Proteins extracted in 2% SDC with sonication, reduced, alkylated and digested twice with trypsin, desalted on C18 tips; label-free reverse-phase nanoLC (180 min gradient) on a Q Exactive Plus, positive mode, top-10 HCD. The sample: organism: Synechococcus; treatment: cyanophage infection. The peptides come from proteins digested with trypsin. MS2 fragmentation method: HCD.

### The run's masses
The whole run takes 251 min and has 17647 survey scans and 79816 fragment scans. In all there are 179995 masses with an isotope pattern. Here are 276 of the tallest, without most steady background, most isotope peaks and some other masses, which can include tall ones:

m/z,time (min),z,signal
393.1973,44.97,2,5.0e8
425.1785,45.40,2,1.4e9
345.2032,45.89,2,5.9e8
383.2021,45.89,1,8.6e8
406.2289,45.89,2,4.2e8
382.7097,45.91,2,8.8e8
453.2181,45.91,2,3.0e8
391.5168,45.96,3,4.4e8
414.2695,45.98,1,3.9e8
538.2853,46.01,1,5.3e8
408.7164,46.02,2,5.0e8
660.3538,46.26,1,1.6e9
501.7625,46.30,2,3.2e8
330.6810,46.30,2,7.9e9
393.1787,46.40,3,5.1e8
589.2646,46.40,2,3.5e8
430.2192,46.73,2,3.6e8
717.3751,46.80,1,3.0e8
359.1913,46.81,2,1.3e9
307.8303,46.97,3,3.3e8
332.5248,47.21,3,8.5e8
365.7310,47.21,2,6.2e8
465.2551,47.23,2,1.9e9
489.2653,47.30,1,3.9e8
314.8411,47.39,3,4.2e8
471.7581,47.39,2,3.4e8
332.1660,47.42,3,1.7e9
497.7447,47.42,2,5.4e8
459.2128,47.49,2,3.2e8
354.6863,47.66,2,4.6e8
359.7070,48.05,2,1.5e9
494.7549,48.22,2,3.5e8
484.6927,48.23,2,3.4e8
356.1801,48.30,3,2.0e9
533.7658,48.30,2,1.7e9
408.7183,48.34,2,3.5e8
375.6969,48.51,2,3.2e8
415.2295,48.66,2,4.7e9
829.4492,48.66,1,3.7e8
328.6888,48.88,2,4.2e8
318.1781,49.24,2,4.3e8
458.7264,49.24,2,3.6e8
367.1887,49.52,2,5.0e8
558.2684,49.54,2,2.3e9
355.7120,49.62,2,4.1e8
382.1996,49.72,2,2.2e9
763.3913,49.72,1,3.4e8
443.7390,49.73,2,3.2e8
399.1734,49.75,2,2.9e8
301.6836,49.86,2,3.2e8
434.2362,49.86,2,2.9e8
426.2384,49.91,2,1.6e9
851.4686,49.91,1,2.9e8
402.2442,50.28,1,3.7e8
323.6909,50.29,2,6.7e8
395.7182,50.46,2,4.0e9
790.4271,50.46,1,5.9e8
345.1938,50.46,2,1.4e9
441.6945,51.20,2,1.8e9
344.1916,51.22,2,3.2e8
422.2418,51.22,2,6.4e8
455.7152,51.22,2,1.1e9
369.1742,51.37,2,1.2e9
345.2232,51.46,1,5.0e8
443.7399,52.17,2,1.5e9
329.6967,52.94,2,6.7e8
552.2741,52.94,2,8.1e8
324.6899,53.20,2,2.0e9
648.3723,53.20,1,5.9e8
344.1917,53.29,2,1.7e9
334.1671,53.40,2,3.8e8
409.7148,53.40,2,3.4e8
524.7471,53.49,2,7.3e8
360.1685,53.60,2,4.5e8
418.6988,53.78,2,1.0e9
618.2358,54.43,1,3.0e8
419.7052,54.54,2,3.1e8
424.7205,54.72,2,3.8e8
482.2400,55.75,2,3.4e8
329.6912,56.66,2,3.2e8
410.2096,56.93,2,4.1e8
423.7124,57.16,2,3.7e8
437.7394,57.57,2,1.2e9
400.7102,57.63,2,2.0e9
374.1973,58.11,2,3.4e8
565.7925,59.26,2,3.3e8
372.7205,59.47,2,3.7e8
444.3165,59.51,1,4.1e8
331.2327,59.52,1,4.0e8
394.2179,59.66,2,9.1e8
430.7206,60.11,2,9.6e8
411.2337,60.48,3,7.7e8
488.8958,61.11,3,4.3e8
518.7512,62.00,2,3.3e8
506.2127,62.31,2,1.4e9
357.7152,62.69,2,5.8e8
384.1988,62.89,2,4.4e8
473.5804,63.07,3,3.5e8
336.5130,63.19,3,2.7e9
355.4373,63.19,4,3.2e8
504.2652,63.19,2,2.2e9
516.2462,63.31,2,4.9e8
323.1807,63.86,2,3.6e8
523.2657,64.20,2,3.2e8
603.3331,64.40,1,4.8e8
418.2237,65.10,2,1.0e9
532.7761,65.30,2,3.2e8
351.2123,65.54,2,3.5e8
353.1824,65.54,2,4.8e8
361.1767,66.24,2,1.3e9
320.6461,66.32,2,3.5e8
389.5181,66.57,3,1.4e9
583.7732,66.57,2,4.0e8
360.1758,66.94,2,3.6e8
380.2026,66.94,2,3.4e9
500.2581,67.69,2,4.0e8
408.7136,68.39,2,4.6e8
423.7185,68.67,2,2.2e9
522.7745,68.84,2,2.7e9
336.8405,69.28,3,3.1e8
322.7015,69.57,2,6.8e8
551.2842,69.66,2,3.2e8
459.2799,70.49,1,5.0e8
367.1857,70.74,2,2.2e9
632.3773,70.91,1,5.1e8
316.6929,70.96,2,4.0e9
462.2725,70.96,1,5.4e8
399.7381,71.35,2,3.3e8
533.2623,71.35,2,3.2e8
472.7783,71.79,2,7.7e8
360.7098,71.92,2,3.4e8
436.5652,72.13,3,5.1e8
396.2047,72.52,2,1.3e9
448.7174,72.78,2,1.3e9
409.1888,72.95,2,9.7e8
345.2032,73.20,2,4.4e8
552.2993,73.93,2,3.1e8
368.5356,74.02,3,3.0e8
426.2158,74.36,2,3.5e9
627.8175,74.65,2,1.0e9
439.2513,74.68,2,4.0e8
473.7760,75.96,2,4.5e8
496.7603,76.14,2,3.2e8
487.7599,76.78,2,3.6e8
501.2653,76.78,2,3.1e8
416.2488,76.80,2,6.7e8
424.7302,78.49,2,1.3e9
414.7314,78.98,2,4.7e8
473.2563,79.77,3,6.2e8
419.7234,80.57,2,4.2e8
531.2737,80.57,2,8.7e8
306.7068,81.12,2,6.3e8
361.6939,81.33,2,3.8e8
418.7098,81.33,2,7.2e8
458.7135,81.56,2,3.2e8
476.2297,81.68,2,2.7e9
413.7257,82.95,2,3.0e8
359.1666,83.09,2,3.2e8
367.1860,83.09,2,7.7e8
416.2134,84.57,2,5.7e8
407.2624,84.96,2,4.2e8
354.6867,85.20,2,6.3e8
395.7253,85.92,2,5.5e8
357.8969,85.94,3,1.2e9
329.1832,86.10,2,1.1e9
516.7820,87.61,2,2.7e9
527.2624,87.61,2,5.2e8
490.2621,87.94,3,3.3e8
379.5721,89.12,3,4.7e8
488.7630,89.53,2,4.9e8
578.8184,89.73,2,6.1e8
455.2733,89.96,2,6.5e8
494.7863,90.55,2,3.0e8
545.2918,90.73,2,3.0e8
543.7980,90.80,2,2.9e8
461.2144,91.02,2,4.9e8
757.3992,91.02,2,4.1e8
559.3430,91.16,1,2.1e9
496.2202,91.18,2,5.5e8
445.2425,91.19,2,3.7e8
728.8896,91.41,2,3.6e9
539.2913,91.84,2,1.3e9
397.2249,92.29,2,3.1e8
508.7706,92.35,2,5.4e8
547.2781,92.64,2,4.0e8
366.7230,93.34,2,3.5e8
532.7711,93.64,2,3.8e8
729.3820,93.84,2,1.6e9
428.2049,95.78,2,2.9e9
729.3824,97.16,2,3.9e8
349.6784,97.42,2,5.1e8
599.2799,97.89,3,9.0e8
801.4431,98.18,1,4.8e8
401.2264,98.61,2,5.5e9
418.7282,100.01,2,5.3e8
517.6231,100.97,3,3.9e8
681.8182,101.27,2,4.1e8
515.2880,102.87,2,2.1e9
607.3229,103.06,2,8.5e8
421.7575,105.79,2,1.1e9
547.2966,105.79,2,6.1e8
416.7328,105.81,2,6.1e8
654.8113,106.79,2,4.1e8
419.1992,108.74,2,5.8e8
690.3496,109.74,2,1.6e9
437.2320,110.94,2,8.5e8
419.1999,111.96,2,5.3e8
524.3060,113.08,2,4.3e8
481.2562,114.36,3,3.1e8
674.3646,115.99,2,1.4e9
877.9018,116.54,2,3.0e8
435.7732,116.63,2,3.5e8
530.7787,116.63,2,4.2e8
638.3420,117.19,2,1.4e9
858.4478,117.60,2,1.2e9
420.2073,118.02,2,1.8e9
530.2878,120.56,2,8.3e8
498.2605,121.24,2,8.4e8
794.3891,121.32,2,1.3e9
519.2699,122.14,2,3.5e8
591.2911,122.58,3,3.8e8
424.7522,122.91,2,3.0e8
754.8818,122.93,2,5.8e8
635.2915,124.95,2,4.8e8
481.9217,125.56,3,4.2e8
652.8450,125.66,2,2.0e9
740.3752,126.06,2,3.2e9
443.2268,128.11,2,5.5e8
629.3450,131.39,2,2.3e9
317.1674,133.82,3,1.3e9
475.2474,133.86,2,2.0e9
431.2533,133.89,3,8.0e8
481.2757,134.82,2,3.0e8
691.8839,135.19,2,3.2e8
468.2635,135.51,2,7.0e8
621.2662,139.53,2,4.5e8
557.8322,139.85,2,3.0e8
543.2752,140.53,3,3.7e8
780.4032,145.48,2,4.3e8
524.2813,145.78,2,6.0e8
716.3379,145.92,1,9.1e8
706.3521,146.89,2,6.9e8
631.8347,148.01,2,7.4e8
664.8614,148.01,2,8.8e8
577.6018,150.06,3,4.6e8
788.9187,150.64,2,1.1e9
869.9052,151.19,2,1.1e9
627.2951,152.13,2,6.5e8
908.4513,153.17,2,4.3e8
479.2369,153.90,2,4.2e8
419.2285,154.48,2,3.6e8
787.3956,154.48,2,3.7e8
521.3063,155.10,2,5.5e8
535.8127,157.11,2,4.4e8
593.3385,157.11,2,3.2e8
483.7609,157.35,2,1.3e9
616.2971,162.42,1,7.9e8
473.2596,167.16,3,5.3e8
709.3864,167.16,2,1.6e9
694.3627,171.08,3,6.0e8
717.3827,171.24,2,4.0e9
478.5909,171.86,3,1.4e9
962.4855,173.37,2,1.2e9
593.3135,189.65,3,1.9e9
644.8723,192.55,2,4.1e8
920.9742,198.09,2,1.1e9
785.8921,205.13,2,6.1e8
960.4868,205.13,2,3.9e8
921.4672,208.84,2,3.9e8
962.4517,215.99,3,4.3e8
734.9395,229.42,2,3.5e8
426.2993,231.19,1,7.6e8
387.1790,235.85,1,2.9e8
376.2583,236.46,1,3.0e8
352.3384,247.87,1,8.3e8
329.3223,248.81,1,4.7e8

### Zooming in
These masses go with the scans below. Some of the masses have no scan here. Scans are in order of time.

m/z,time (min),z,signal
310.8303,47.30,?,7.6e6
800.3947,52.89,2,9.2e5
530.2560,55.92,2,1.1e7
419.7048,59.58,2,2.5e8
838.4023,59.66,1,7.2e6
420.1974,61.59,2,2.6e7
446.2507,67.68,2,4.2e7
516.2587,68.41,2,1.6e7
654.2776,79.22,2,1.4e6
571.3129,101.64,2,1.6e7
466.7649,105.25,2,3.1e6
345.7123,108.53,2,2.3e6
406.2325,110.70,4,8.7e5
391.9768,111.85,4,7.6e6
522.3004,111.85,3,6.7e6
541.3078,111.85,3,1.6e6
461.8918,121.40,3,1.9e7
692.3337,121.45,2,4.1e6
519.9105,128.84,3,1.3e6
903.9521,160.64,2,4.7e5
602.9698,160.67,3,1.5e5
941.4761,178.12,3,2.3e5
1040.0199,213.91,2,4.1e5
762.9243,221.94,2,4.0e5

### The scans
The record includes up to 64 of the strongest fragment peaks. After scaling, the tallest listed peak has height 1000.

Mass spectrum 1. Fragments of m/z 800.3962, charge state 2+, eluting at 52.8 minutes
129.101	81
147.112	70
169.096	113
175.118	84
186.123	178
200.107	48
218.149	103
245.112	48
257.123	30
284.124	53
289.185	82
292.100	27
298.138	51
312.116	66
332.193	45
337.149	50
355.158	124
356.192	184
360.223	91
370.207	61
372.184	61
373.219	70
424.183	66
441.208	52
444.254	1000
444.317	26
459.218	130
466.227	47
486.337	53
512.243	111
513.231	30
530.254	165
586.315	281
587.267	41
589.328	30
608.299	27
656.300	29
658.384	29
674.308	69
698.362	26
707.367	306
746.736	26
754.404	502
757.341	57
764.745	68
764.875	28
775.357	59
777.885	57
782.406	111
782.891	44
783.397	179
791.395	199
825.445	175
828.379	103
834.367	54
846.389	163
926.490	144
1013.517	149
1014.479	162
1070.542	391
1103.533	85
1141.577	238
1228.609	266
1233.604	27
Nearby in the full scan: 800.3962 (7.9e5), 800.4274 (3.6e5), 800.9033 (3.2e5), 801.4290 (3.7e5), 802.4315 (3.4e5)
Peptide: not identified

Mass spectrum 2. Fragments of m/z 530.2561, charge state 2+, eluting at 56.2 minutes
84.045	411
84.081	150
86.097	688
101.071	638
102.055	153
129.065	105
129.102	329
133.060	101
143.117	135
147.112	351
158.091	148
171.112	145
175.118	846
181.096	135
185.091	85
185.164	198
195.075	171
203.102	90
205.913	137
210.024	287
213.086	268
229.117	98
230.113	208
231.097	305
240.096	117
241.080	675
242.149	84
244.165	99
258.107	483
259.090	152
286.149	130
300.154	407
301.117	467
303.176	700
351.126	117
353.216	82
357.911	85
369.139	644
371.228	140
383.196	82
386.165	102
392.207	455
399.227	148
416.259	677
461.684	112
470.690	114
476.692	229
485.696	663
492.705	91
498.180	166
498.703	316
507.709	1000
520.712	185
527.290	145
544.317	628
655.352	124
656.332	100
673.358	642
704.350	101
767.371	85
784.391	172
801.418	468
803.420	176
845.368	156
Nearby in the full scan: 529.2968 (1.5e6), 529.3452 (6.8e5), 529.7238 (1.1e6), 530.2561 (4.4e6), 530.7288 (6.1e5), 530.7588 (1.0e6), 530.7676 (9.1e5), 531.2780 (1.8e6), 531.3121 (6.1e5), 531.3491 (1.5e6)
Peptide: EEQEQLQR
Assignment confidence: 99%
Annotated peaks: 84.045 = Imm-E-H2O, 86.097 = Imm-L/I, 101.071 = Imm-Q, 102.055 = a1+, 158.091 = y1-NH3+, 175.118 = y1+, 230.113 = internal EQ-CO, 231.097 = a2+, 240.096 = internal EQ-H2O, 241.080 = b2-H2O+, 242.149 = internal QL, 258.107 = internal EQ, 259.090 = b2+, 286.149 = y2-NH3+, 303.176 = y2+, 369.139 = b3-H2O+, 386.165 = internal QEQ, 392.207 = y6-H2O++, 416.259 = y3+, 498.180 = b4-H2O+, 527.290 = y4-NH3+, 544.317 = y4+, 655.352 = y5-H2O+, 656.332 = y5-NH3+, 673.358 = y5+, 784.391 = y6-NH3+, 801.418 = y6+

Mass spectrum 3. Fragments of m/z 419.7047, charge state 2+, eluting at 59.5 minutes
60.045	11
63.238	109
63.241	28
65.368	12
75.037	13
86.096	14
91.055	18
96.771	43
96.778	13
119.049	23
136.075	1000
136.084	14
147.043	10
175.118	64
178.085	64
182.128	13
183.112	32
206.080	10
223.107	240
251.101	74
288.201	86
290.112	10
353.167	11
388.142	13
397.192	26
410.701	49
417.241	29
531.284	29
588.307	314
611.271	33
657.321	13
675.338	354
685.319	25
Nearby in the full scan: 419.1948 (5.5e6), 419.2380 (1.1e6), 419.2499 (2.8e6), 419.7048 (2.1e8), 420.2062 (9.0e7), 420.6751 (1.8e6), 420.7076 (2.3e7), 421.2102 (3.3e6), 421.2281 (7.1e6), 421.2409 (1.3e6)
Peptide: YSGNEIR
Assignment confidence: 99%
Annotated peaks: 60.045 = Imm-S, 86.096 = Imm-L/I, 136.075 = Imm-Y, 175.118 = y1+, 223.107 = a2+, 251.101 = b2+, 288.201 = y2+, 290.112 = b3-H2O+, 388.142 = internal SGNE, 410.701 = precursor-H2O++, 417.241 = y3+, 531.284 = y4+, 588.307 = y5+, 657.321 = y6-H2O+, 675.338 = y6+

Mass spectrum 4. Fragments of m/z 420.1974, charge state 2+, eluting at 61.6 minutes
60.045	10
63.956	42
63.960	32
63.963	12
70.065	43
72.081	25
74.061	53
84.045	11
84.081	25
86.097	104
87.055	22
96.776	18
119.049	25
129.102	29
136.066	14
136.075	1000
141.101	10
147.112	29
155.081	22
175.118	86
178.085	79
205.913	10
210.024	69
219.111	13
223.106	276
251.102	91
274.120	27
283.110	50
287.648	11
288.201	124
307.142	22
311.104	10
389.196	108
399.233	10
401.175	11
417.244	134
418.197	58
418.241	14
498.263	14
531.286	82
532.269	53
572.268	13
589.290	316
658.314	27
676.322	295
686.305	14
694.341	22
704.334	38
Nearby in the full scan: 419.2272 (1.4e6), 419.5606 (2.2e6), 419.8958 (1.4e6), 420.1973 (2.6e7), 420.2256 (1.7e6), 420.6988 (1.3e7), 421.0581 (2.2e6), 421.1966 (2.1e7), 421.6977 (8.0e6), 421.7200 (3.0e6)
Against scan 3, the neutral mass is about 0.99 Da heavier. The peaks in common include scan 3's b2+, y1+, y2+ and y3+. Moved by the same mass: scan 3's y4+ to 532.269, y5+ to 589.290, y6+ to 676.322.
Peptide: YSGN(+0.98)EIR
Assignment confidence: 98%
Annotated peaks: 60.045 = Imm-S, 84.045 = Imm-E-H2O, 86.097 = Imm-L/I, 136.075 = Imm-Y, 175.118 = y1+, 223.106 = a2+, 251.102 = b2+, 288.201 = y2+, 399.233 = y3-H2O+, 417.244 = y3+, 532.269 = y4+, 572.268 = y5-NH3+, 589.290 = y5+, 658.314 = y6-H2O+, 676.322 = y6+

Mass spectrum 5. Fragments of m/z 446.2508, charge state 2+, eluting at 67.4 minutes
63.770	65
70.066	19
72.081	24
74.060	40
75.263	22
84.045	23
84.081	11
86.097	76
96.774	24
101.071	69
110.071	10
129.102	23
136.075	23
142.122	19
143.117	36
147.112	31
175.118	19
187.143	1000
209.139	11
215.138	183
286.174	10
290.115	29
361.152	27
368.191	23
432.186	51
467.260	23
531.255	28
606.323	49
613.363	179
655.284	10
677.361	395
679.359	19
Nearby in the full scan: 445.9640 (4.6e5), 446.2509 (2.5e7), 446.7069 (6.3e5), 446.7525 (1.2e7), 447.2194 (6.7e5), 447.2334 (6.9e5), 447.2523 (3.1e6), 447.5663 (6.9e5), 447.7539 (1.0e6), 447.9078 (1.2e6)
Peptide: TIAAM(+15.99)AAVK
Assignment confidence: 90%
Annotated peaks: 72.081 = Imm-V, 74.060 = a1+, 84.081 = Imm-K-NH3, 86.097 = Imm-L/I, 129.102 = y1-H2O+, 147.112 = y1+, 187.143 = a2+, 215.138 = b2+, 286.174 = b3+, 290.115 = internal AAM(+15.99), 361.152 = internal AAM(+15.99)A, 606.323 = y6+, 613.363 = y7-CH4SO+, 677.361 = y7+

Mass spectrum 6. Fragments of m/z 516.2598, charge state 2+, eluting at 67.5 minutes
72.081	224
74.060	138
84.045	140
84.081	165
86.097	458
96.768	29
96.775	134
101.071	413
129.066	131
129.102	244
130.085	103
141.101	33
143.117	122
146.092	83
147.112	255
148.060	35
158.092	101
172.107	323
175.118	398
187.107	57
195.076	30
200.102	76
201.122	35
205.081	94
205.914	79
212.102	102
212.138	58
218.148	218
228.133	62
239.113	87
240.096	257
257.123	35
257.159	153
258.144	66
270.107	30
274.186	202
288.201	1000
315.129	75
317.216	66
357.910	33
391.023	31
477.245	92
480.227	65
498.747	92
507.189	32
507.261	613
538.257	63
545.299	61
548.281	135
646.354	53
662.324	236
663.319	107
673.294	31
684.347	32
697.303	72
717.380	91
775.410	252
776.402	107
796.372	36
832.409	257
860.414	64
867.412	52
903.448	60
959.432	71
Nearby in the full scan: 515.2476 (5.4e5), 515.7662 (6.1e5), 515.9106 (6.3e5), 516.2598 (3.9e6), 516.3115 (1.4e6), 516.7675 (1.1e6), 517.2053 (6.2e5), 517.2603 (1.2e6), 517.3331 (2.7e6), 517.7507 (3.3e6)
Peptide: (+57.02)-AADATGVDVR
Assignment confidence: 90%
Annotated peaks: 72.081 = Imm-V, 74.060 = Imm-T, 101.071 = a1+, 129.066 = b1+, 158.092 = y1-NH3+, 172.107 = a2+, 175.118 = y1+, 200.102 = b2+, 257.159 = y2-NH3+, 258.144 = internal TGV, 274.186 = y2+, 315.129 = b3+, 507.261 = precursor-H2O++, 545.299 = y5+, 646.354 = y6+, 717.380 = y7+, 832.409 = y8+, 903.448 = y9+

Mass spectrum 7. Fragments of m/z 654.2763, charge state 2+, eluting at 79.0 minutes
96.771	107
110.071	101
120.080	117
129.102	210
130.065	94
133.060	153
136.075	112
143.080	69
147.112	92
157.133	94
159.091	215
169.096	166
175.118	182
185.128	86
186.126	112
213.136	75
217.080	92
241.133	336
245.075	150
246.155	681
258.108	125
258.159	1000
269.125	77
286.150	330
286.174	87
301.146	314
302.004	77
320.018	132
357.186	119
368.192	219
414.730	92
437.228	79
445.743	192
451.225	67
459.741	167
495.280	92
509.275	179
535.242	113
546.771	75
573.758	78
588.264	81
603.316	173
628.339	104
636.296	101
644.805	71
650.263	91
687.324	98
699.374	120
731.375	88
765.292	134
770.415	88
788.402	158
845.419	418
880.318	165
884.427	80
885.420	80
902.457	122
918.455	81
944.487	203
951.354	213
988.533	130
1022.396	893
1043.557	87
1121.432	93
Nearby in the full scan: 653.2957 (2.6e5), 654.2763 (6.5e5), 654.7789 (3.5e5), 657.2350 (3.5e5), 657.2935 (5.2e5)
Peptide: no peptide assigned

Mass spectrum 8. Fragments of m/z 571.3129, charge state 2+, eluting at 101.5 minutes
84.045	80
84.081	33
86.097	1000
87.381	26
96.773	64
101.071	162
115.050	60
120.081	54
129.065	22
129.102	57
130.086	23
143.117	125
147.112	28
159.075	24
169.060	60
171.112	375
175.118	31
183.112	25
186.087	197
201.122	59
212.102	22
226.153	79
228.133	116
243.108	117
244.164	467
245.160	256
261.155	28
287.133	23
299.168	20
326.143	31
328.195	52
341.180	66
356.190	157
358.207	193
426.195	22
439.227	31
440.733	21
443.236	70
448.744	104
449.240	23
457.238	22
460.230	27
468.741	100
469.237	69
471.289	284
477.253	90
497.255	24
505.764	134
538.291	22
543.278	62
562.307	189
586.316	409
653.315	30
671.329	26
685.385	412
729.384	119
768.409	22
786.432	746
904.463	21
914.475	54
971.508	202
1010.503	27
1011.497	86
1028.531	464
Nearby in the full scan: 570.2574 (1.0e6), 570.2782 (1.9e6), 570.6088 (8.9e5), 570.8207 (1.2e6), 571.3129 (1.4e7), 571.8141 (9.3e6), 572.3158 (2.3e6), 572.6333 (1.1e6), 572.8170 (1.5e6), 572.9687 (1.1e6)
Peptide: LGGQTVDLNPK
Assignment confidence: 99%
Annotated peaks: 84.045 = Imm-Q-NH3, 84.081 = Imm-K-NH3, 86.097 = Imm-L/I, 101.071 = Imm-Q, 115.050 = internal GG, 129.102 = y1-H2O+, 130.086 = y1-NH3+, 143.117 = a2+, 147.112 = y1+, 171.112 = b2+, 183.112 = internal TV-H2O, 186.087 = internal GQ, 201.122 = internal TV, 212.102 = internal NP, 226.153 = y2-H2O+, 228.133 = b3+, 243.108 = internal GGQ, 244.164 = y2+, 287.133 = internal GQT, 328.195 = a4+, 341.180 = y3-NH3+, 356.190 = b4+, 358.207 = y3+, 439.227 = b5-H2O+, 448.744 = y8-H2O++, 457.238 = b5+, 471.289 = y4+, 477.253 = y9-H2O++, 505.764 = y10-H2O++, 538.291 = b6-H2O+, 562.307 = precursor-H2O++, 586.316 = y5+, 653.315 = b7-H2O+, 671.329 = b7+, 685.385 = y6+, 786.432 = y7+, 971.508 = y9+, 1011.497 = y10-NH3+, 1028.531 = y10+

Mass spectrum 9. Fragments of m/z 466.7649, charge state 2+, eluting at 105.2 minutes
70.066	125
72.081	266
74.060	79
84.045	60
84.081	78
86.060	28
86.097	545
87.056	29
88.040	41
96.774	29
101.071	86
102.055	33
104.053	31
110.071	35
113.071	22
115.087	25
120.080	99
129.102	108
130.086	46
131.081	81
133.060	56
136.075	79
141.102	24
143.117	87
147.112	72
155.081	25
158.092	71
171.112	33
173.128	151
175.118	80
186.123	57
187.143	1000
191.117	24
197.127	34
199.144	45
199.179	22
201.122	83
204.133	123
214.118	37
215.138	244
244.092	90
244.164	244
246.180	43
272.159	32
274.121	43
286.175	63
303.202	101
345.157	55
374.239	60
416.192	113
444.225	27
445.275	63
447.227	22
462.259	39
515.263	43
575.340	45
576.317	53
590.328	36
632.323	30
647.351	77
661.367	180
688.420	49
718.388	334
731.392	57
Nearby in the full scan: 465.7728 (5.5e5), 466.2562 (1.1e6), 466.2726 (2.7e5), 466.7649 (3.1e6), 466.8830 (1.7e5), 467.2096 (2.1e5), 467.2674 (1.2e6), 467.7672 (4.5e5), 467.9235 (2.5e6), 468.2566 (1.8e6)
Peptide: unidentified

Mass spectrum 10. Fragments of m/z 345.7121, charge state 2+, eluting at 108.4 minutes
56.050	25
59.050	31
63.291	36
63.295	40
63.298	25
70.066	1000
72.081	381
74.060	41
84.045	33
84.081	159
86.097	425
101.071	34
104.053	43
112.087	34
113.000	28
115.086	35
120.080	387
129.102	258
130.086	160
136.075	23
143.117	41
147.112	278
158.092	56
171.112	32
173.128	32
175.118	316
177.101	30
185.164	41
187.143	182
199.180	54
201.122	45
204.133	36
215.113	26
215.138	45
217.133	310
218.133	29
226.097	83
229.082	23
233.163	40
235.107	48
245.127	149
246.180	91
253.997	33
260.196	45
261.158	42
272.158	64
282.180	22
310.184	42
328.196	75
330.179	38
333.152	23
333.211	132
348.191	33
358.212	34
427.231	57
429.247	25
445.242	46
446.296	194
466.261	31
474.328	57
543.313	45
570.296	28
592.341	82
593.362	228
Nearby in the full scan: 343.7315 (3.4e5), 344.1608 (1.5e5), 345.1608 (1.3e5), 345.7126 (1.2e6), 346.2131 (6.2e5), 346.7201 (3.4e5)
Peptide: no reliable match

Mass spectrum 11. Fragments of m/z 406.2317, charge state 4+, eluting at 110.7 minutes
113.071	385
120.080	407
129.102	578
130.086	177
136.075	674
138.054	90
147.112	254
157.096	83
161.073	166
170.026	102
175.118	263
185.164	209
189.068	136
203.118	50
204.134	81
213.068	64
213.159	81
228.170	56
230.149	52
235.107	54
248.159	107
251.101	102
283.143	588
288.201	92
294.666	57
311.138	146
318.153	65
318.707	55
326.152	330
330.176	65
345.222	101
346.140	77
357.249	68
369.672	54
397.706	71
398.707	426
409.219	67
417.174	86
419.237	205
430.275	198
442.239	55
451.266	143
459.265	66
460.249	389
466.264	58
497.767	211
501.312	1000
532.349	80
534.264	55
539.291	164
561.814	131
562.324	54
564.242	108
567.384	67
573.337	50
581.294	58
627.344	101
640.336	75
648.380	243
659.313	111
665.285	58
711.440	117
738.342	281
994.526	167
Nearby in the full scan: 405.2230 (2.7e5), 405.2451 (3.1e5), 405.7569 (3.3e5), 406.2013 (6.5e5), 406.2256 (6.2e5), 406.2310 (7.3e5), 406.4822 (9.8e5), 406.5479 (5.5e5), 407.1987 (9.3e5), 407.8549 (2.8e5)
Peptide: GMVLVKPGSITPH(+57.02)TK
Assignment confidence: 90%
Annotated peaks: 129.102 = y1-H2O+, 130.086 = y1-NH3+, 147.112 = y1+, 161.073 = a2+, 189.068 = b2+, 230.149 = y2-H2O+, 248.159 = y2+, 442.239 = y3+, 497.767 = y9++, 539.291 = y4+, 561.814 = y10++, 640.336 = y5+, 994.526 = y9+

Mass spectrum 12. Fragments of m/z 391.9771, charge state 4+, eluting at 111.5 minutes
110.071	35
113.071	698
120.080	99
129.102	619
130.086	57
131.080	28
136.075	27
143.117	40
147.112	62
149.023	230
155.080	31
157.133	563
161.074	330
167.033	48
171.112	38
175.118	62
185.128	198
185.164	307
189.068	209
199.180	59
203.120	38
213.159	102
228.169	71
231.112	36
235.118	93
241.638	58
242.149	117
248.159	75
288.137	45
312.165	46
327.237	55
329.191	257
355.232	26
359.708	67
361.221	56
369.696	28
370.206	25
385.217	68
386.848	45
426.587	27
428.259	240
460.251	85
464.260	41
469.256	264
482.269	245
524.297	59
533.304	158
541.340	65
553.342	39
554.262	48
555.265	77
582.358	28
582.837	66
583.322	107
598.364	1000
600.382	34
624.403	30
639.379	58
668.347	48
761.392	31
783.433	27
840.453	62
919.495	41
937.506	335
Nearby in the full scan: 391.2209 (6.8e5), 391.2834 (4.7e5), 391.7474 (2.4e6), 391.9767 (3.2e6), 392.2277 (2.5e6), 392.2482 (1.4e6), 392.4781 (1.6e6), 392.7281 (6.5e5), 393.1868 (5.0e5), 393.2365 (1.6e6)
Against scan 11, the neutral mass is about 57.02 Da lighter. Recurring here: scan 11's b2+, y1+ and y2+. Shifted by that mass, divided by the ion's charge: that scan's y3+ to 385.217, y4+ to 482.269, y5+ to 583.322, y9+ to 937.506, y9++ to 469.256.
Peptide: GMVLVKPGSITPHTK
Assignment confidence: 99%
Annotated peaks: 110.071 = Imm-H, 129.102 = y1-H2O+, 130.086 = y1-NH3+, 147.112 = y1+, 161.074 = a2+, 189.068 = b2+, 241.638 = y4++, 248.159 = y2+, 288.137 = b3+, 370.206 = internal KPGS, 385.217 = y3+, 426.587 = y12+++, 460.251 = y9-H2O++, 464.260 = y4-H2O+, 469.256 = y9++, 482.269 = y4+, 524.297 = y10-H2O++, 533.304 = y10++, 582.837 = y11++, 583.322 = y5+, 639.379 = y12++, 783.433 = y7+, 840.453 = y8+, 919.495 = y9-H2O+, 937.506 = y9+

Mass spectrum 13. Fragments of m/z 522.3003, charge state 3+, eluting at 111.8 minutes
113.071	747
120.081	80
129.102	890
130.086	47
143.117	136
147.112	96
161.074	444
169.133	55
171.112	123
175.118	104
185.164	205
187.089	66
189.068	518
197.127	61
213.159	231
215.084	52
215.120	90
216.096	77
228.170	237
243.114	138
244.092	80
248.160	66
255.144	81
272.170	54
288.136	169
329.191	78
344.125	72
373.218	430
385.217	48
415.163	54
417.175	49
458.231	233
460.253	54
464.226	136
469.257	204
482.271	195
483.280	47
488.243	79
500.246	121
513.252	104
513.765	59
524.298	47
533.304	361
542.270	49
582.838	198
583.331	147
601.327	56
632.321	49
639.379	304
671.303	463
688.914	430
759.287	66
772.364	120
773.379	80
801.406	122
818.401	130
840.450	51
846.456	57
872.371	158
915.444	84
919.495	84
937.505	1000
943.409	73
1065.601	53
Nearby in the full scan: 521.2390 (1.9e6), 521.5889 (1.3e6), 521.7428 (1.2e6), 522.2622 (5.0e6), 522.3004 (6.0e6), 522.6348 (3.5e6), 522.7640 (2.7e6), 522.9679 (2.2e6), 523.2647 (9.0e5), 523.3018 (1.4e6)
The same neutral mass as scan 12, at another charge and at about the same time. Shared peaks include that scan's y3+, y4+, y8+, y9+, y9++, y10++, y11++ and y12++.
Peptide: GMVLVKPGSITPHTK
Assignment confidence: 99%
Annotated peaks: 129.102 = y1-H2O+, 130.086 = y1-NH3+, 147.112 = y1+, 161.074 = a2+, 185.164 = internal VL-CO, 189.068 = b2+, 213.159 = internal VL, 228.170 = internal VK, 248.160 = y2+, 288.136 = b3+, 385.217 = y3+, 460.253 = y9-H2O++, 469.257 = y9++, 482.271 = y4+, 483.280 = b10-NH3++, 524.298 = y10-H2O++, 533.304 = y10++, 582.838 = y11++, 639.379 = y12++, 688.914 = y13++, 840.450 = y8+, 919.495 = y9-H2O+, 937.505 = y9+, 1065.601 = y10+

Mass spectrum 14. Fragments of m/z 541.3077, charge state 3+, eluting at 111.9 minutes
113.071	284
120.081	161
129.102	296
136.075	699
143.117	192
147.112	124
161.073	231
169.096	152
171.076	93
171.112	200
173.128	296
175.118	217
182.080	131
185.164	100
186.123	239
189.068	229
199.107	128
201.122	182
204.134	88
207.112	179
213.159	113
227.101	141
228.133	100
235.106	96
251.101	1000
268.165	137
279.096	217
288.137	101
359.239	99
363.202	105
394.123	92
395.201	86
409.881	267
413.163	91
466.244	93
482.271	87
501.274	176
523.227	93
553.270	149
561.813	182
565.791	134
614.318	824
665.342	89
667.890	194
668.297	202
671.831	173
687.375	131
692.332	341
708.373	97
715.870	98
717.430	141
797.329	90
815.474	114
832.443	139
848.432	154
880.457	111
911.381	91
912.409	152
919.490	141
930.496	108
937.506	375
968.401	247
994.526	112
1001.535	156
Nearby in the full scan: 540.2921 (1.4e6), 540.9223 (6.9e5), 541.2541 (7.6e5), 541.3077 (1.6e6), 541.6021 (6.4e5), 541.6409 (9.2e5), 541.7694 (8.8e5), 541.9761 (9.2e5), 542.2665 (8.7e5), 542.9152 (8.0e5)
Peptide: GMVLVK(+57.02)PGSITPHTK
Assignment confidence: 40%
Annotated peaks: 129.102 = y1-H2O+, 147.112 = y1+, 161.073 = a2+, 189.068 = b2+, 288.137 = b3+, 482.271 = y4+, 561.813 = y10++, 667.890 = y12++, 717.430 = y13++, 919.490 = y9-H2O+, 937.506 = y9+

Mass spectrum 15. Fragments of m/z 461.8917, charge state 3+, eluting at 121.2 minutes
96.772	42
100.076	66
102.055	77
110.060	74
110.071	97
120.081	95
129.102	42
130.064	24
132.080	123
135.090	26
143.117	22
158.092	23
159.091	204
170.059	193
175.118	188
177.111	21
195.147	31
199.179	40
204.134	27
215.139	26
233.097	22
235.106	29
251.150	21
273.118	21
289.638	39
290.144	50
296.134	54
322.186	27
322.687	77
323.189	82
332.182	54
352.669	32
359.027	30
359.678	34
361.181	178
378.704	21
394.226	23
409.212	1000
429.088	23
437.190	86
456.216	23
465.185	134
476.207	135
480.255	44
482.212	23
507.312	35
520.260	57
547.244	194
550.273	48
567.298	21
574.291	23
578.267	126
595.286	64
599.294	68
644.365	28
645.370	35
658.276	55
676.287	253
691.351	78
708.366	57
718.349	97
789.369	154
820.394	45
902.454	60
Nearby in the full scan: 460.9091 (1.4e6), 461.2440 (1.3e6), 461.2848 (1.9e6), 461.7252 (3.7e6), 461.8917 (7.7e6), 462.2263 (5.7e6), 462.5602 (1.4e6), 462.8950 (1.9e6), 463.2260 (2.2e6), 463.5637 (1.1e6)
Peptide: WGTHLIEADADR
Assignment confidence: 99%
Annotated peaks: 102.055 = Imm-E, 110.071 = Imm-H, 158.092 = y1-NH3+, 159.091 = Imm-W, 175.118 = y1+, 273.118 = y2-NH3+, 290.144 = y2+, 296.134 = internal GTH, 361.181 = y3+, 456.216 = precursor-NH3+++, 476.207 = y4+, 482.212 = b4+, 520.260 = y9++, 547.244 = y5+, 599.294 = y11++, 658.276 = y6-H2O+, 676.287 = y6+, 789.369 = y7+, 902.454 = y8+

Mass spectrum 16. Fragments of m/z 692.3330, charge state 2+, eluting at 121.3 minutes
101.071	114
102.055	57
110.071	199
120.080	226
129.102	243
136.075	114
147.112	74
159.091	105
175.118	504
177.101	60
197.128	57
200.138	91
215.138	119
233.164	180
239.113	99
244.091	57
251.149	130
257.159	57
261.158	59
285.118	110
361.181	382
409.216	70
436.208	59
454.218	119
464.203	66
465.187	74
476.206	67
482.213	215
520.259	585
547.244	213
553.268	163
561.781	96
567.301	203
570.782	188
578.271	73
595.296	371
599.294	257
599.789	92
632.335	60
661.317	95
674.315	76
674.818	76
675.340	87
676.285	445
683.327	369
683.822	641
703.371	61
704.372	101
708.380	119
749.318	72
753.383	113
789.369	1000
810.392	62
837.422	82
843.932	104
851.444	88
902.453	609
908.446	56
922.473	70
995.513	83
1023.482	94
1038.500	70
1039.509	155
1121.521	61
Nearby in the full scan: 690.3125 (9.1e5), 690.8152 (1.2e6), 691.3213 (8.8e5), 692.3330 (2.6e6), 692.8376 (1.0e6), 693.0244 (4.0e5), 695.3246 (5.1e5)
Same neutral mass as scan 15, at another charge and at about the same time. Shared peaks include that scan's y3+, y4+, y5+, y6+, y7+, y8+, y9++ and y11++.
Peptide: WGTHLIEADADR
Assignment confidence: 99%
Annotated peaks: 102.055 = Imm-E, 110.071 = Imm-H, 159.091 = Imm-W, 175.118 = y1+, 239.113 = internal TH, 251.149 = internal HL, 361.181 = y3+, 409.216 = internal GTHL, 454.218 = a4+, 464.203 = b4-H2O+, 476.206 = y4+, 482.213 = b4+, 520.259 = y9++, 547.244 = y5+, 561.781 = y10-H2O++, 567.301 = a5+, 570.782 = y10++, 595.296 = b5+, 599.294 = y11++, 676.285 = y6+, 683.327 = precursor-H2O++, 683.822 = precursor-NH3++, 708.380 = b6+, 789.369 = y7+, 837.422 = b7+, 902.453 = y8+, 1023.482 = b9+, 1039.509 = y9+

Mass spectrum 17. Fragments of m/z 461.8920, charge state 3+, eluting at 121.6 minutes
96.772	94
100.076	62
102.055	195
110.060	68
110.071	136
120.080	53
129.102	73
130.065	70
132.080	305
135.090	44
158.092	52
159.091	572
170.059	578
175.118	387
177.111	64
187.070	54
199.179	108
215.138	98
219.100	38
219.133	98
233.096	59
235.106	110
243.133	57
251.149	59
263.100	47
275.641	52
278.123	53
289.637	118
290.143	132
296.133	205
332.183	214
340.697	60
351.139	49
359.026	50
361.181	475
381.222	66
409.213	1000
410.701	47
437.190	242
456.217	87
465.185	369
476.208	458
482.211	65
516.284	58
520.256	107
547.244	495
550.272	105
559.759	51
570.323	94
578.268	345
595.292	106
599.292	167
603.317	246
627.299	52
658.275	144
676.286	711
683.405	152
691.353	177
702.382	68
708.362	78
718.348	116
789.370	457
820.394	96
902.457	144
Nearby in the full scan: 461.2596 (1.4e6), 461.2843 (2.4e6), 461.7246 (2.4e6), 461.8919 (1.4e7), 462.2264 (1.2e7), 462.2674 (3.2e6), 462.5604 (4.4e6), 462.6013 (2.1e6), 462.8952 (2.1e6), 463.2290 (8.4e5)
Same precursor as scan 15 and at about the same time. The peaks in common include scan 15's y3+, y4+, y5+, y6+, y7+, y8+, y9++ and y11++.
Peptide: WGTHLIEADADR
Assignment confidence: 99%
Annotated peaks: 102.055 = Imm-E, 110.071 = Imm-H, 158.092 = y1-NH3+, 159.091 = Imm-W, 175.118 = y1+, 187.070 = internal AD, 215.138 = internal IE-CO, 243.133 = internal IE, 251.149 = internal HL, 278.123 = internal GTH-H2O, 290.143 = y2+, 296.133 = internal GTH, 361.181 = y3+, 456.217 = precursor-NH3+++, 476.208 = y4+, 482.211 = b4+, 520.256 = y9++, 547.244 = y5+, 595.292 = b5+, 599.292 = y11++, 658.275 = y6-H2O+, 676.286 = y6+, 789.370 = y7+, 902.457 = y8+

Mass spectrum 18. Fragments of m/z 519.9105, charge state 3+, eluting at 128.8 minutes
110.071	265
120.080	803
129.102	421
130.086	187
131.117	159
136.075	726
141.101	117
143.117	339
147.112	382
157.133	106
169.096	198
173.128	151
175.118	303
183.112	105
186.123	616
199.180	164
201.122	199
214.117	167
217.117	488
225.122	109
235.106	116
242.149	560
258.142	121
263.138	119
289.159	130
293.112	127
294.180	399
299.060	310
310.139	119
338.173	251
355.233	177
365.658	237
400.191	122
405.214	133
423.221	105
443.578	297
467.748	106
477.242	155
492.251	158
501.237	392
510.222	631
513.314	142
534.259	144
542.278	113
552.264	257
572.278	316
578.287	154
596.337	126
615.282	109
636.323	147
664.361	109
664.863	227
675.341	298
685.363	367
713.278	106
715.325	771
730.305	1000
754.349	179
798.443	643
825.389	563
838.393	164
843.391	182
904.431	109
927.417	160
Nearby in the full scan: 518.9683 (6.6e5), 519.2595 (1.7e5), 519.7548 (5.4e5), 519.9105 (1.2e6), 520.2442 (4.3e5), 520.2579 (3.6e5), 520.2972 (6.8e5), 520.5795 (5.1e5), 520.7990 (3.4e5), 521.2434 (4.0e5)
Peptide: (+57.02)-TREGNDLYEEFK
Assignment confidence: 55%
Other possibilities: TRE(+57.02)GNDLYEEFK (confidence 10%)
Same sequence; the site is what is uncertain.
Annotated peaks for the first candidate: 120.080 = Imm-F, 129.102 = y1-H2O+, 130.086 = y1-NH3+, 136.075 = Imm-Y, 147.112 = y1+, 294.180 = y2+, 365.658 = b6++, 405.214 = y3-H2O+, 423.221 = y3+, 501.237 = b4+, 552.264 = y4+, 615.282 = b5+, 713.278 = b6-NH3+, 715.325 = y5+, 730.305 = b6+, 843.391 = b7+

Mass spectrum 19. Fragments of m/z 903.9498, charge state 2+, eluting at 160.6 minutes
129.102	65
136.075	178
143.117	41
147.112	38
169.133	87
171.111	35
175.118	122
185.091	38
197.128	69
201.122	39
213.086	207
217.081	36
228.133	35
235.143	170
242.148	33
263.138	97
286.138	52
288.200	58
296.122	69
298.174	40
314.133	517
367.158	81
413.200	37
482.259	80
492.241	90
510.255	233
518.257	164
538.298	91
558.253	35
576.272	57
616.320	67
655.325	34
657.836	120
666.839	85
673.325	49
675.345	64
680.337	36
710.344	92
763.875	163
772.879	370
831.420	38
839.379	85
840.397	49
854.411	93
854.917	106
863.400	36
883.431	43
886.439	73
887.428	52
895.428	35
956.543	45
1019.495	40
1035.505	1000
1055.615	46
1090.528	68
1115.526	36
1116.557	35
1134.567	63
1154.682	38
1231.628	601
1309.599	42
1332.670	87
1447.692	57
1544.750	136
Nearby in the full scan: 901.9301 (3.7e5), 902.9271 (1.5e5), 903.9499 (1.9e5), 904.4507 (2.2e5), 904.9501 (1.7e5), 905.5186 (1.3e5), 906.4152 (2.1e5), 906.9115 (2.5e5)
Peptide: VYPDTPVPVEGDYSLR
Assignment confidence: 99%
Annotated peaks: 136.075 = Imm-Y, 169.133 = internal PV-CO, 175.118 = y1+, 185.091 = internal PD-CO, 197.128 = internal PV, 201.122 = internal SL, 213.086 = internal PD, 217.081 = internal DT, 235.143 = a2+, 263.138 = b2+, 286.138 = internal VEG, 288.200 = y2+, 296.122 = internal PDT-H2O, 298.174 = internal TPV, 314.133 = internal PDT, 413.200 = internal DTPV, 510.255 = internal PDTPV, 518.257 = y9++, 538.298 = y4+, 558.253 = b5-H2O+, 576.272 = b5+, 616.320 = y11++, 657.836 = y12-H2O++, 666.839 = y12++, 673.325 = b6+, 710.344 = y6+, 763.875 = y14-H2O++, 772.879 = y14++, 839.379 = y7+, 854.411 = y15++, 854.917 = y15++ isotope, 895.428 = precursor-NH3++, 1035.505 = y9+, 1116.557 = y10-H2O+, 1134.567 = y10+, 1231.628 = y11+, 1332.670 = y12+, 1447.692 = y13+, 1544.750 = y14+

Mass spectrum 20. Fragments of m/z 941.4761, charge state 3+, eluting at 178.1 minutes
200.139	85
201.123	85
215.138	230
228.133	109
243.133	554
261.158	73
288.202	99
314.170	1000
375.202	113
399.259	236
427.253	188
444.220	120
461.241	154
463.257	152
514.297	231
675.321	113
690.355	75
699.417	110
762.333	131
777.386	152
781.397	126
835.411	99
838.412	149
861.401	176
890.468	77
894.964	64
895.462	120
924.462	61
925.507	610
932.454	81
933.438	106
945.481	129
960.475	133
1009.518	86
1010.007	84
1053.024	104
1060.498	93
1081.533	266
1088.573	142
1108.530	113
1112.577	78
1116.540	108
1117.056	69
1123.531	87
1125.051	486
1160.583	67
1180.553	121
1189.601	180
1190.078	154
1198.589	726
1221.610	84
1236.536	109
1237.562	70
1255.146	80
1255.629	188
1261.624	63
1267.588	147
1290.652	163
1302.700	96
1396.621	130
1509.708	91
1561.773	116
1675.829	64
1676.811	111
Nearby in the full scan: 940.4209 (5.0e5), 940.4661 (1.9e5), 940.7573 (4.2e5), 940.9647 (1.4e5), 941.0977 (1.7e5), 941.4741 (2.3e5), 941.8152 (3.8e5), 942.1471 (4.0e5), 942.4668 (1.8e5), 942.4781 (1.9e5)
Peptide: IEAIFSGSQTLNGSDLTYPEGKPELR
Assignment confidence: 99%
Annotated peaks: 215.138 = a2+, 243.133 = b2+, 261.158 = internal IF, 288.202 = y2+, 314.170 = b3+, 399.259 = a4+, 427.253 = b4+, 461.241 = internal EAIF, 463.257 = y8++, 514.297 = y4+, 699.417 = y6+, 781.397 = y14++, 838.412 = y15++, 894.964 = y16++, 895.462 = y16++ isotope, 925.507 = y8+, 945.481 = y17++, 1009.518 = y18++, 1053.024 = y19++, 1081.533 = y20++, 1088.573 = y9+, 1116.540 = y21-NH3++, 1125.051 = y21++, 1189.601 = y10+, 1190.078 = y22-NH3++, 1198.589 = y22++, 1255.146 = y23++, 1261.624 = b12+, 1290.652 = y24++, 1302.700 = y11+, 1561.773 = y14+, 1675.829 = y15+
Looks chimeric with: NLFLESGYVVSGSSPDGR, charge 2, m/z 942.46; its peaks: 228.133 = b2+, 375.202 = b3+, 444.220 = y4+, 762.333 = y8+, 861.401 = y9+, 960.475 = y10+, 1123.531 = y11+, 1180.553 = y12+, 1267.588 = y13+, 1396.621 = y14+, 1509.708 = y15+

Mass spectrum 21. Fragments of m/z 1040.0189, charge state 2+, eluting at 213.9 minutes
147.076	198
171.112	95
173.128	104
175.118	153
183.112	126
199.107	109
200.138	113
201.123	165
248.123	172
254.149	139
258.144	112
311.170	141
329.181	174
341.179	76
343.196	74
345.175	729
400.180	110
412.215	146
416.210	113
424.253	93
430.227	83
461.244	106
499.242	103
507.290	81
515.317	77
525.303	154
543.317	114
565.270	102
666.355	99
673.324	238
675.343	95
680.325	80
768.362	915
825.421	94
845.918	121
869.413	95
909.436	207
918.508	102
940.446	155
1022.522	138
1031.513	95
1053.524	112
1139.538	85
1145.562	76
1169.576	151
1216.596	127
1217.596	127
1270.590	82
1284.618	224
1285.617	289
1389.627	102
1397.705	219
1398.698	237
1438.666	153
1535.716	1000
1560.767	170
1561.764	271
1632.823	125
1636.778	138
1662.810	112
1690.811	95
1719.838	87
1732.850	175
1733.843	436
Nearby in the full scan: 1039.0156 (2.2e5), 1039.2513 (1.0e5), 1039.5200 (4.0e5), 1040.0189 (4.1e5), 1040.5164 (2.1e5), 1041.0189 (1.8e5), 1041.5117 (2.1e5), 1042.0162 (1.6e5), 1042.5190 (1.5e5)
Peptide: SIGALTPPAMSDQFC(+57.02)ELIK picked at isotope +1
Assignment confidence: 90%
Annotated peaks: 173.128 = a2+, 183.112 = b2-H2O+, 201.123 = b2+, 258.144 = b3+, 311.170 = b4-H2O+, 329.181 = b4+, 343.196 = internal GALT, 424.253 = b5-H2O+, 515.317 = a6+, 525.303 = b6-H2O+, 543.317 = b6+, 768.362 = y13++, 1139.538 = y9+, 1438.666 = y12+, 1535.716 = y13+, 1636.778 = y14+

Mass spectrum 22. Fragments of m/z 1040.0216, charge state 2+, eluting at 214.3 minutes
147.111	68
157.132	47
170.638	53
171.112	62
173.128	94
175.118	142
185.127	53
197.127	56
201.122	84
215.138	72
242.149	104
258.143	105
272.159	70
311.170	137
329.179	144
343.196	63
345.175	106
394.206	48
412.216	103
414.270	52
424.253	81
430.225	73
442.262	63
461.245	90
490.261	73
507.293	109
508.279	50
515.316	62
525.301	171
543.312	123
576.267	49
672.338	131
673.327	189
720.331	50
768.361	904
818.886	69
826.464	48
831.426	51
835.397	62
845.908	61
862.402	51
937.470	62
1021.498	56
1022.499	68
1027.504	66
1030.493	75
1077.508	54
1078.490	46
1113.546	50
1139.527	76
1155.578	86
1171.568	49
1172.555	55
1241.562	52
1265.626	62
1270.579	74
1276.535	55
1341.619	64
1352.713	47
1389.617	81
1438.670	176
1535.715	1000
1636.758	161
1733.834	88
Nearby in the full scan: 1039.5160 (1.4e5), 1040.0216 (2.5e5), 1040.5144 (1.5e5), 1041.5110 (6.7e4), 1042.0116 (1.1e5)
Peptide: SIGALTPPAMSDQFC(+57.02)ELIK picked at isotope +1
Assignment confidence: 99%
Annotated peaks: 147.111 = y1+, 157.132 = internal AL-CO, 171.112 = internal IG, 173.128 = a2+, 185.127 = internal AL, 197.127 = internal LT-H2O, 201.122 = b2+, 215.138 = internal LT, 242.149 = internal IGA, 258.143 = b3+, 311.170 = b4-H2O+, 329.179 = b4+, 343.196 = internal GALT, 414.270 = a5+, 424.253 = b5-H2O+, 442.262 = b5+, 515.316 = a6+, 525.301 = b6-H2O+, 543.312 = b6+, 768.361 = y13++, 818.886 = y14++, 937.470 = y7+, 1030.493 = precursor-H2O++, 1139.527 = y9+, 1270.579 = y10+, 1341.619 = y11+, 1438.670 = y12+, 1535.715 = y13+, 1636.758 = y14+

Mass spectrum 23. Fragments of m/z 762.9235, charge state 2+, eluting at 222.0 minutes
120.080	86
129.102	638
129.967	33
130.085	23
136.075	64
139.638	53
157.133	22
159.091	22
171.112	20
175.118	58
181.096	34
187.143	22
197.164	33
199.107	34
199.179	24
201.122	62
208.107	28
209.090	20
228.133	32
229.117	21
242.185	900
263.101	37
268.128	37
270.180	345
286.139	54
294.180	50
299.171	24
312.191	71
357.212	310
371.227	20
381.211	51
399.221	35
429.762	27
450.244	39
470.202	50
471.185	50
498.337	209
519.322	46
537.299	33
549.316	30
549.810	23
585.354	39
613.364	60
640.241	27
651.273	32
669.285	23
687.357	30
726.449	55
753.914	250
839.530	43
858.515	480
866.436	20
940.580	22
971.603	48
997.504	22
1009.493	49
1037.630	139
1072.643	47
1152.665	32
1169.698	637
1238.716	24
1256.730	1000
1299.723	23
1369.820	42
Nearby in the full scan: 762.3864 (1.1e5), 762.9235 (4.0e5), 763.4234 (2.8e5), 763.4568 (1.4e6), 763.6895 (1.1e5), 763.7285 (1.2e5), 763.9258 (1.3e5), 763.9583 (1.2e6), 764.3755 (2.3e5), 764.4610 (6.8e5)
Peptide: QPFDPTLIDPLLR
Assignment confidence: 99%
Annotated peaks: 120.080 = Imm-F, 175.118 = y1+, 208.107 = b2-H2O+, 209.090 = b2-NH3+, 470.202 = b4-H2O+, 471.185 = b4-NH3+, 498.337 = y4+, 519.322 = y9++, 613.364 = y5+, 669.285 = b6-NH3+, 726.449 = y6+, 753.914 = precursor-H2O++, 839.530 = y7+, 940.580 = y8+, 1009.493 = b9-H2O+, 1037.630 = y9+, 1152.665 = y10+, 1299.723 = y11+

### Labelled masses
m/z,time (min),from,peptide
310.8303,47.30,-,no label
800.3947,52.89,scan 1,no label
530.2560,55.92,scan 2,EEQEQLQR
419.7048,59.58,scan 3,YSGNEIR
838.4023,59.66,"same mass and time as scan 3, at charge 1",YSGNEIR
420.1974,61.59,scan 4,YSGN(+0.98)EIR
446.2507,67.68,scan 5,TIAAM(+15.99)AAVK
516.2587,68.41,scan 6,(+57.02)-AADATGVDVR
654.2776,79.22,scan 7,no label
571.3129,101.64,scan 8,LGGQTVDLNPK
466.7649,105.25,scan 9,no label
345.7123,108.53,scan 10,no label
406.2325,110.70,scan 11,GMVLVKPGSITPH(+57.02)TK
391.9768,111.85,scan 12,GMVLVKPGSITPHTK
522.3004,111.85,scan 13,GMVLVKPGSITPHTK
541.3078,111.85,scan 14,GMVLVK(+57.02)PGSITPHTK (only a guess)
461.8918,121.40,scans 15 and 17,WGTHLIEADADR
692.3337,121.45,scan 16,WGTHLIEADADR
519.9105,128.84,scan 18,(+57.02)-TREGNDLYEEFK (uncertain)
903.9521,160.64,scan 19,VYPDTPVPVEGDYSLR
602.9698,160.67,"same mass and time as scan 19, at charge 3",VYPDTPVPVEGDYSLR
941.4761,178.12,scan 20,IEAIFSGSQTLNGSDLTYPEGKPELR
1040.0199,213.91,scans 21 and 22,SIGALTPPAMSDQFC(+57.02)ELIK picked at isotope +1
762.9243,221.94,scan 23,QPFDPTLIDPLLR